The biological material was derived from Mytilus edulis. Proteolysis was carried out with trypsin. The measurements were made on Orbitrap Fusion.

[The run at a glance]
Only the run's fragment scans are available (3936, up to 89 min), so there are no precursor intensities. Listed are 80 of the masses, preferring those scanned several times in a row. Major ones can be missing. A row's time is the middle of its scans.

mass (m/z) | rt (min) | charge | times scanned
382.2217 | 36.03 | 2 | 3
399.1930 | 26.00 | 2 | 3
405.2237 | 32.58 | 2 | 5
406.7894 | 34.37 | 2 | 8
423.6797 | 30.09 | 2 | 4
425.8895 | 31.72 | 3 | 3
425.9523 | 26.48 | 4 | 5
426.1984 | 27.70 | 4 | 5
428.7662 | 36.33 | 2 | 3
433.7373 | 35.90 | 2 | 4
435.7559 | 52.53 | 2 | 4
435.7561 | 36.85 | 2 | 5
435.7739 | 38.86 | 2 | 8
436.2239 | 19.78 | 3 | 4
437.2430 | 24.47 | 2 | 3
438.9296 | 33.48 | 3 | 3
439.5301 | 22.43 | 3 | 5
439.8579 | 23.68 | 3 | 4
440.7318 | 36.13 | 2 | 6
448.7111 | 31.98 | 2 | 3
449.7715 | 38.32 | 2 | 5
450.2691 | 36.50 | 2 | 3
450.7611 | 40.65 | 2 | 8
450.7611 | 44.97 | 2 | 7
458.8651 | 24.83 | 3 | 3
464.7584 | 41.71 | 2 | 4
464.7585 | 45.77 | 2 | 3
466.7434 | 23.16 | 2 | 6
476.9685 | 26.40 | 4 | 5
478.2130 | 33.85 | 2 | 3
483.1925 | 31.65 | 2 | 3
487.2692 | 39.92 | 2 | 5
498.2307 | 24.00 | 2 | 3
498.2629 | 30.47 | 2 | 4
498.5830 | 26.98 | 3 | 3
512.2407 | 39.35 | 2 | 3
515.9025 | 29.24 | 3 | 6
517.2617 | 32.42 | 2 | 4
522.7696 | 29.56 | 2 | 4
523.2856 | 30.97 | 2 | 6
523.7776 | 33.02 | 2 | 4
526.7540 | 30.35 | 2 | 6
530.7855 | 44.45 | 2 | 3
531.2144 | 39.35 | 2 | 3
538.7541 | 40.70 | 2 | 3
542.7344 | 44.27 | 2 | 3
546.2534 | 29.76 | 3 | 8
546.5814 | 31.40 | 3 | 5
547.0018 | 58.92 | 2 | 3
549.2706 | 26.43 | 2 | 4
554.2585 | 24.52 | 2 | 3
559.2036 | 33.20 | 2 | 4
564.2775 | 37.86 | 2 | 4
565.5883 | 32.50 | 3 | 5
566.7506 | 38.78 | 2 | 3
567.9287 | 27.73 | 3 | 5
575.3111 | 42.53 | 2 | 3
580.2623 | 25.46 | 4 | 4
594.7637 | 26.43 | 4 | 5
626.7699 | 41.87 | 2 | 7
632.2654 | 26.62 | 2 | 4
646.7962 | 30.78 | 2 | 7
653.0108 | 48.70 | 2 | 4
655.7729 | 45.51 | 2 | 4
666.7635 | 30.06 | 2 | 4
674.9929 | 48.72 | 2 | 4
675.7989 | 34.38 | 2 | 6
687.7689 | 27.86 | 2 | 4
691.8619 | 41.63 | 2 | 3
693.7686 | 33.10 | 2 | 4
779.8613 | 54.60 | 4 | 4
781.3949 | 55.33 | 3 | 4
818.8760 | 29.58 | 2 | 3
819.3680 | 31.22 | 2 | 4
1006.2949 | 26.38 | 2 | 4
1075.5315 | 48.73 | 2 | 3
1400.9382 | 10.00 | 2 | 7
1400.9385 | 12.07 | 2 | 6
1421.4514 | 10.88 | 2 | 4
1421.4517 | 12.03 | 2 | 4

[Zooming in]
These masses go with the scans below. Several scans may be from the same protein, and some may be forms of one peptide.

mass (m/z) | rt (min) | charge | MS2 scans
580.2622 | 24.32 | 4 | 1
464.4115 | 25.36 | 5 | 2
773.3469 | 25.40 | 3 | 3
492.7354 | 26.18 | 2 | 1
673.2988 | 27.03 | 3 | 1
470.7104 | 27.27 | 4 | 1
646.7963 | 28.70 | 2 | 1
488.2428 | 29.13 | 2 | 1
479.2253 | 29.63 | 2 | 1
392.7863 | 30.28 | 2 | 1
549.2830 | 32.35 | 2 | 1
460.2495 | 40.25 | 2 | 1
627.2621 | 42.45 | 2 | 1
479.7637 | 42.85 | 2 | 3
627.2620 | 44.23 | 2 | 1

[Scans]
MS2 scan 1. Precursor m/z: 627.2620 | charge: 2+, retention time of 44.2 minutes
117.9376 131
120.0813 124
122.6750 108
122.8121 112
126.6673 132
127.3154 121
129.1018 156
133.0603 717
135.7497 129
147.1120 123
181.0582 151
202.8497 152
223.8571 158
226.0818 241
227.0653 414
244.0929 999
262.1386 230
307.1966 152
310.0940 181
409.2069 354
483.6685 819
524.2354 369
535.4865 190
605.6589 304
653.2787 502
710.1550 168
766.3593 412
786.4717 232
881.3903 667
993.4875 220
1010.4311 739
Peak annotations: 147.1120 y1+ +K | 262.1386 y2+ +N(deam) | 409.2069 y3+ +F | 524.2354 y4+ +D | 653.2787 y5+ +E | 766.3593 y6+ +L | 881.3903 y7+ +D | 1010.4311 y8+ +E | 244.0929 b2+ +DQ | 129.1018 y1-H2O+ | 226.0818 b2-H2O+ | 227.0653 b2-NH3+ | 120.0813 imm F
Plausible peptides: {"DQEDLEDFN(deam)K": "99%"}

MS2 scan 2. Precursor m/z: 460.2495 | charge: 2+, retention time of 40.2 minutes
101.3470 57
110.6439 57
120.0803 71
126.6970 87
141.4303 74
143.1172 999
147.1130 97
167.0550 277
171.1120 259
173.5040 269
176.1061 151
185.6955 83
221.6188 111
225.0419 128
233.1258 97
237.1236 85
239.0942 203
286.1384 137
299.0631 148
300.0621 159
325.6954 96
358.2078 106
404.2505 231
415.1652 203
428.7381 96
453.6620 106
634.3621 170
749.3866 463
Peak annotations: 147.1130 y1+ +K | 404.2505 y4+ +SVA | 634.3621 y6+ +MV | 749.3866 y7+ +D | 171.1120 b2+ +GL | 286.1384 b3+ +D | 143.1172 a2+
Plausible peptides: {"GLDMVSVAK": "65%"}

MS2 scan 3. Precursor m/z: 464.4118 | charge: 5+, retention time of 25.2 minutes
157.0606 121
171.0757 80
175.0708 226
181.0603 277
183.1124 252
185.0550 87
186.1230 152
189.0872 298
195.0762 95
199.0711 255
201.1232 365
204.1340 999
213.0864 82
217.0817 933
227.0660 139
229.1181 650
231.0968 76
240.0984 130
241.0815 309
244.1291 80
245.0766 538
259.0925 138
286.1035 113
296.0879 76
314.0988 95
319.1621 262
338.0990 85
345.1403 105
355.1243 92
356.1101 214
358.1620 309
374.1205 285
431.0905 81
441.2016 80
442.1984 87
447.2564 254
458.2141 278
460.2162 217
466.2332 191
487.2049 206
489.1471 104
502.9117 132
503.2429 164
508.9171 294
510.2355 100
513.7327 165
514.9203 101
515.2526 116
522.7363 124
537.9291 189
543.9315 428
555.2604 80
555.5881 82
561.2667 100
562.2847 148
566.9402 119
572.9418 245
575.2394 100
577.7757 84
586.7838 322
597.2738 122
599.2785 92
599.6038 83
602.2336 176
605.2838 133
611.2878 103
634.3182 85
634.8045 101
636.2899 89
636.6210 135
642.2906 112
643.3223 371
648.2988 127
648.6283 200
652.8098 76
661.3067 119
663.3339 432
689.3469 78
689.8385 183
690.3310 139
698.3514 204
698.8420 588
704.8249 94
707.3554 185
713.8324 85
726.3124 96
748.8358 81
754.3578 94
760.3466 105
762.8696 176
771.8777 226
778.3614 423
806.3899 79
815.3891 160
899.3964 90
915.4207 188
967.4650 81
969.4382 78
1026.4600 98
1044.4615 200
Peak annotations: 204.1340 y2+ +GK | 319.1621 y3+ +D | 447.2564 y4+ +K | 562.2847 y5+ +D | 663.3339 y6+ +T | 778.3614 y7+ +D | 915.4207 y8+ +H | 458.2141 y8++ | 1044.4615 y9+ +E | 522.7363 y9++ | 586.7838 y10++ +K | 643.3223 y11++ +L | 707.3554 y12++ +Q | 771.8777 y13++ +E | 514.9203 y13+++ | 815.3891 y14++ +S | 543.9315 y14+++ | 572.9418 y15+++ +S | 611.2878 y16+++ +D | 229.1181 b2+ +LD | 358.1620 b3+ +E | 487.2049 b4+ +E | 602.2336 b5+ +D | 186.1230 y2-H2O+ | 760.3466 y7-H2O+ | 1026.4600 y9-H2O+ | 513.7327 y9-H2O++ | 577.7757 y10-H2O++ | 634.3182 y11-H2O++ | 698.3514 y12-H2O++ | 698.8420 y12-NH3++ | 762.8696 y13-H2O++ | 806.3899 y14-H2O++ | 201.1232 a2+ | 157.0606 internal SS-H2O | 175.0708 internal SS | 189.0872 internal SE-CO | 199.0711 internal SE-H2O | 217.0817 internal SE | 227.0660 internal DE-H2O | 231.0968 internal EE-CO | 241.0815 internal EE-H2O | 244.1291 internal DK | 245.0766 internal DE | 259.0925 internal EE | 345.1403 internal SEQ | 356.1101 internal DEE-H2O | 374.1205 internal DEE | 489.1471 internal DEED | 510.2355 internal KEHD | 515.2526 y13+++ isotope
Plausible peptides: {"LDEEDSSEQLKEHDTDKDGK": "99%"}

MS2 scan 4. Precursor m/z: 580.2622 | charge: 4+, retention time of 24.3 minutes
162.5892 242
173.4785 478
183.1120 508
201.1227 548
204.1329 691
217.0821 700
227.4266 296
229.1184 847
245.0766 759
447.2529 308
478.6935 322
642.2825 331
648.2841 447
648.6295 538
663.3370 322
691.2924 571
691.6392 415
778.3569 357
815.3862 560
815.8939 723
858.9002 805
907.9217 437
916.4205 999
Same neutral mass as scan 3, in a different charge state. Shared peaks include that scan's b2+, y2+, y4+, y6+, y7+ and y14++.
Peak annotations: 204.1329 y2+ +GK | 447.2529 y4+ +KD | 663.3370 y6+ +TD | 778.3569 y7+ +D | 815.3862 y14++ | 858.9002 y15++ +S | 916.4205 y16++ +D | 229.1184 b2+ +LD | 907.9217 y16-NH3++ | 201.1227 a2+ | 217.0821 internal SE | 245.0766 internal DE | 815.8939 y14++ isotope
Plausible peptides: {"LDEEDSSEQLKEHDTDKDGK": "90%"}

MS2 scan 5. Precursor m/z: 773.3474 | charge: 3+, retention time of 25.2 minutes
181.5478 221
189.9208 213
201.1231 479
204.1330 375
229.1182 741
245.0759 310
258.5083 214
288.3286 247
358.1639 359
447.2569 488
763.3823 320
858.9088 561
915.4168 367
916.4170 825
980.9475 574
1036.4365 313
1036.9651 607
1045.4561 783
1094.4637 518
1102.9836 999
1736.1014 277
The same neutral mass as scan 4, in a different charge state. Shared peaks include that scan's b2+, y2+, y4+, y15++ and y16++.
Peak annotations: 204.1330 y2+ +GK | 447.2569 y4+ +KD | 915.4168 y8+ | 858.9088 y15++ | 916.4170 y16++ +D | 980.9475 y17++ +E | 1045.4561 y18++ +E | 1102.9836 y19++ +D | 229.1182 b2+ +LD | 358.1639 b3+ +E | 1036.4365 y18-H2O++ | 1036.9651 y18-NH3++ | 1094.4637 y19-NH3++ | 201.1231 a2+ | 245.0759 internal DE
Plausible peptides: {"LDEEDSSEQLKEHDTDKDGK": "90%"}

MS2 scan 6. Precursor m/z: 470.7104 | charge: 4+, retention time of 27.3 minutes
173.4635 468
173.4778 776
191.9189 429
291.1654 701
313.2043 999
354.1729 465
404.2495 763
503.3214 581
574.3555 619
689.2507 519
Peak annotations: 291.1654 y3+ +GSK | 404.2495 y4+ +L | 503.3214 y5+ +V | 574.3555 y6+ +A | 689.2507 b12++
Plausible peptides: {"DGEHN(deam)AHYDHEAVLGSK": "90%"}

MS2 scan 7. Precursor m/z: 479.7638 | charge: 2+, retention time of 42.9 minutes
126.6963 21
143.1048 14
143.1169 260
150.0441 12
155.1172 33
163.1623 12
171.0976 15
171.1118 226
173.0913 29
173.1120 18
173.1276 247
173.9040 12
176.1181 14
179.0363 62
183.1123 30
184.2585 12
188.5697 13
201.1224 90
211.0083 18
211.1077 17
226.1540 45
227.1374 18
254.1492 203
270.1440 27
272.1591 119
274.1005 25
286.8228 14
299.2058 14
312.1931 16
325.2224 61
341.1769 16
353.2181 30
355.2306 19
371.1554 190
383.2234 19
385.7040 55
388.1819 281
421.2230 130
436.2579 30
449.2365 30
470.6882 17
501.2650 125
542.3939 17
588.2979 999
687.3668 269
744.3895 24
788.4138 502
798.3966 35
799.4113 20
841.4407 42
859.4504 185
Peak annotations: no assignments
Plausible peptides: no confident match

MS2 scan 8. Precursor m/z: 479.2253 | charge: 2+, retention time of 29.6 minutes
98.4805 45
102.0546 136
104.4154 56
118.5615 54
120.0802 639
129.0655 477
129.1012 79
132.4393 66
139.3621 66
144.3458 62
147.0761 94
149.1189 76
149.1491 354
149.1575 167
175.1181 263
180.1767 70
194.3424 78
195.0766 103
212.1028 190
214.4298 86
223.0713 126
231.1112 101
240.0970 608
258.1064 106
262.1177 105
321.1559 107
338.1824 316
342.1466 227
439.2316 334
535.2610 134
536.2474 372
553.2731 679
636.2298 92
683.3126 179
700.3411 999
Peak annotations: 175.1181 y1+ +R | 338.1824 y2+ +Y | 439.2316 y3+ +T | 553.2731 y4+ +N | 700.3411 y5+ +F | 258.1064 b2+ +EQ | 321.1559 y2-NH3+ | 535.2610 y4-H2O+ | 536.2474 y4-NH3+ | 683.3126 y5-NH3+ | 240.0970 b2-H2O+ | 102.0546 a1+ | 262.1177 internal FN | 120.0802 imm F
Plausible peptides: {"EQFNTYR": "98%"}

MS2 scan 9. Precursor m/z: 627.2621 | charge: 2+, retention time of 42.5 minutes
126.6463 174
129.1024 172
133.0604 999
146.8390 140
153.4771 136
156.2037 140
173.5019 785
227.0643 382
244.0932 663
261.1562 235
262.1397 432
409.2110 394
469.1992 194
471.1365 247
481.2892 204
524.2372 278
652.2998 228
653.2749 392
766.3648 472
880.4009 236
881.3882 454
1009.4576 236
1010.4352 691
Same precursor as scan 1, but 2 min earlier. The peaks in common include that scan's b2+, y2+, y3+, y4+, y5+, y6+, y7+ and y8+.
Peak annotations: 262.1397 y2+ +N(deam)K | 409.2110 y3+ +F | 524.2372 y4+ +D | 653.2749 y5+ +E | 766.3648 y6+ +L | 881.3882 y7+ +D | 1010.4352 y8+ +E | 244.0932 b2+ +DQ | 129.1024 y1-H2O+ | 227.0643 b2-NH3+ | 471.1365 b4-NH3+
Plausible peptides: {"DQEDLEDFN(deam)K": "90%"}

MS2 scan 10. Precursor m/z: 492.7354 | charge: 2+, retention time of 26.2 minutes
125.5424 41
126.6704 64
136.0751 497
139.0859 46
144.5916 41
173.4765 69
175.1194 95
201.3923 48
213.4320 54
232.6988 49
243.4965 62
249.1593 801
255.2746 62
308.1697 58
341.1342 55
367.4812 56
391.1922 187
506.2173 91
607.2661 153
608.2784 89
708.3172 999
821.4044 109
Peak annotations: 175.1194 y1+ +R | 391.1922 y3+ +TD | 506.2173 y4+ +D | 607.2661 y5+ +T | 708.3172 y6+ +T | 821.4044 y7+ +I | 249.1593 a2+ | 136.0751 imm Y
Plausible peptides: {"YITTDTDR": "99%"}

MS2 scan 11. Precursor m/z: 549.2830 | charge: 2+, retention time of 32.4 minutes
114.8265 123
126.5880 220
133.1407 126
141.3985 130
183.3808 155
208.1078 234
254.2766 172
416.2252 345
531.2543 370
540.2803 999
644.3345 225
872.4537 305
Peak annotations: 416.2252 y4+ | 531.2543 y5+ +D | 644.3345 y6+ +I | 872.4537 y8+ +VE | 208.1078 b2-H2O+ | 540.2803 prec-H2O++
Plausible peptides: {"QPVEIDSPGR": "90%"}

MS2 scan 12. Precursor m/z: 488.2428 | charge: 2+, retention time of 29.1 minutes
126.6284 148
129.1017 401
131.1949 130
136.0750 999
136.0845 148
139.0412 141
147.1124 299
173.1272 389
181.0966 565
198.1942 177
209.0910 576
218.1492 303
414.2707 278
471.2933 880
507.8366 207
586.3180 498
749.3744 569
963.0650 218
Peak annotations: 147.1124 y1+ +K | 218.1492 y2+ +A | 414.2707 y4+ +PV | 471.2933 y5+ +G | 586.3180 y6+ +D | 749.3744 y7+ +Y | 129.1017 y1-H2O+ | 209.0910 b2-H2O+ | 136.0750 imm Y
Plausible peptides: {"EPYDGPVAK": "99%"}

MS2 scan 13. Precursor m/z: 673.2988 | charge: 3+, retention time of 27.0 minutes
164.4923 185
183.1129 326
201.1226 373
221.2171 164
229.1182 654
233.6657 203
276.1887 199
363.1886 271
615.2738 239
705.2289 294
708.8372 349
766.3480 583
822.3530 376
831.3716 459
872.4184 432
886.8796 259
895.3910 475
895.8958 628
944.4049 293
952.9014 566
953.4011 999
Relative to scan 4, this peptide measures about 300.15 Da lighter. Recurring here: scan 4's b2+. Moved by the same mass, divided by the ion's charge: that scan's y6+ to 363.1886 (y3+ here), y15++ to 708.8372 (y12++ here), y16++ to 766.3480 (y13++ here).
Peak annotations: 363.1886 y3+ +TDK | 615.2738 y5+ +HD | 872.4184 y7+ +KE | 708.8372 y12++ | 766.3480 y13++ +D | 895.3910 y15++ +EE | 952.9014 y16++ +D | 229.1182 b2+ +LD | 822.3530 y14-NH3++ | 886.8796 y15-NH3++ | 201.1226 a2+ | 895.8958 y15++ isotope | 953.4011 y16++ isotope
Plausible peptides: {"LDEEDSSEQLKEHDTDK": "90%"}

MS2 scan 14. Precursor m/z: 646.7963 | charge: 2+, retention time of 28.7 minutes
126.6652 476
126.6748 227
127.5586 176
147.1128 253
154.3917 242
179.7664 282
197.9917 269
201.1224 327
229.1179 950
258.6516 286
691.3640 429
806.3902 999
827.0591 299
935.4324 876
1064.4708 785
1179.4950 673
Peak annotations: 147.1128 y1+ +K | 691.3640 y6+ | 806.3902 y7+ +D | 935.4324 y8+ +E | 1064.4708 y9+ +E | 1179.4950 y10+ +D | 229.1179 b2+ +LD | 201.1224 a2+
Plausible peptides: {"LDEEDSSEQLK": "99%"}

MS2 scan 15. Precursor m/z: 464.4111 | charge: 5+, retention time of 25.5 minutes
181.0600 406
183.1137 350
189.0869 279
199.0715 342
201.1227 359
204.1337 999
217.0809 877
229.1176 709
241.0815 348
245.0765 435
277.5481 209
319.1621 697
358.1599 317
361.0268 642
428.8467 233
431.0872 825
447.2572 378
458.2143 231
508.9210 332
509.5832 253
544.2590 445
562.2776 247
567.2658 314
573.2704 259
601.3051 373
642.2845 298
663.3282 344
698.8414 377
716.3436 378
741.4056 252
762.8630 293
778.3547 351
The same neutral mass as scan 4, at another charge. The peaks in common include scan 4's b2+, y2+, y4+, y6+ and y7+.
Peak annotations: 204.1337 y2+ +GK | 319.1621 y3+ +D | 447.2572 y4+ +K | 562.2776 y5+ +D | 663.3282 y6+ +T | 778.3547 y7+ +D | 458.2143 y8++ +H | 229.1176 b2+ +LD | 358.1599 b3+ +E | 698.8414 y12-NH3++ | 762.8630 y13-H2O++ | 201.1227 a2+ | 189.0869 internal SE-CO | 199.0715 internal SE-H2O | 217.0809 internal SE | 245.0765 internal DE
Plausible peptides: {"LDEEDSSEQLKEHDTDKDGK": "90%"}

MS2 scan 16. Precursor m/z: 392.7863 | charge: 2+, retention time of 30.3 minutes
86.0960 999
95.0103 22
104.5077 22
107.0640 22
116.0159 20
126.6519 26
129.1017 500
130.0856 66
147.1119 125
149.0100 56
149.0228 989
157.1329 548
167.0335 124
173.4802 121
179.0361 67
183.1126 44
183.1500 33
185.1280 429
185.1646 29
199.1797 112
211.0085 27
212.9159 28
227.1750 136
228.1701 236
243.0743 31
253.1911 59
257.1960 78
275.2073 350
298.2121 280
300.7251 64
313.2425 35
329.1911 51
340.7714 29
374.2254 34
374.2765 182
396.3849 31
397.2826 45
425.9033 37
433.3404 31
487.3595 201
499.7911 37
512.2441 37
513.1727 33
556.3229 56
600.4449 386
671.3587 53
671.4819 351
Peak annotations: 147.1119 y1+ +K | 275.2073 y2+ +K | 374.2765 y3+ +V | 487.3595 y4+ +L | 600.4449 y5+ +L | 300.7251 y5++ | 671.4819 y6+ +A | 185.1280 b2+ +LA | 298.2121 b3+ +L | 129.1017 y1-H2O+ | 130.0856 y1-NH3+ | 257.1960 y2-H2O+ | 157.1329 a2+ | 199.1797 internal LL-CO | 227.1750 internal LL | 228.1701 internal VK | 397.2826 internal ALLV | 86.0960 imm L/I
Plausible peptides: {"LALLVKK": "95%"}

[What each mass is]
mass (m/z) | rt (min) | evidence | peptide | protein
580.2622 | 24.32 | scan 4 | LDEEDSSEQLKEHDTDKDGK | EF-hand domain-containing protein (A0A8S3VAT8)
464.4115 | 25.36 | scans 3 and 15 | LDEEDSSEQLKEHDTDKDGK | EF-hand domain-containing protein (A0A8S3VAT8)
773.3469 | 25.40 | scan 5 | LDEEDSSEQLKEHDTDKDGK | EF-hand domain-containing protein (A0A8S3VAT8)
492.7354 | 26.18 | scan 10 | YITTDTDR | Reticulocalbin-3 (A0A8S3UI40)
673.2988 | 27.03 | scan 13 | LDEEDSSEQLKEHDTDK | EF-hand domain-containing protein (A0A8S3VAT8)
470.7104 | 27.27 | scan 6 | DGEHN(deam)AHYDHEAVLGSK | EF-hand domain-containing protein (A0A8S3VAT8)
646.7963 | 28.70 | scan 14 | LDEEDSSEQLK | EF-hand domain-containing protein (A0A8S3VAT8)
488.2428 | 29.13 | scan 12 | EPYDGPVAK | dihydropyrimidinase (A0A8S3SMY3)
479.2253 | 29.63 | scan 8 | EQFNTYR | Reticulocalbin-3 (A0A8S3UI40)
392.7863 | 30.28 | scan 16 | LALLVKK | EF-hand domain-containing protein (A0A8S3VAT8)
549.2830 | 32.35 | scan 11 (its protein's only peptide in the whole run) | QPVEIDSPGR | 1-phosphatidylinositol-5-phosphate 4-kinase (A0A8S3UTM7) (rests on one peptide)
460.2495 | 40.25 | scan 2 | GLDMVSVAK (uncertain) | Beta-glucuronidase (A0A8S3RL32), if the peptide is right
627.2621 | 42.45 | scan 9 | DQEDLEDFN(deam)K | EF-hand domain-containing protein (A0A8S3VAT8)
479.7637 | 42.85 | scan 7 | unlabelled | -
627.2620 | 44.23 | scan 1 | DQEDLEDFN(deam)K | EF-hand domain-containing protein (A0A8S3VAT8)

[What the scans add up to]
- Scans 1, 3, 4, 5, 6, 9, 13, 14, 15 and 16: 6 peptides of EF-hand domain-containing protein (MEDL_62387, A0A8S3VAT8). These scans cover residues 66-82, 100-106, 131-150 and 175-184 of its 188 residues.
- Scans 8 and 10: 2 peptides of Reticulocalbin-3 (MEDL_57791, A0A8S3UI40). These scans cover residues 85-92 and 276-282 of its 356 residues.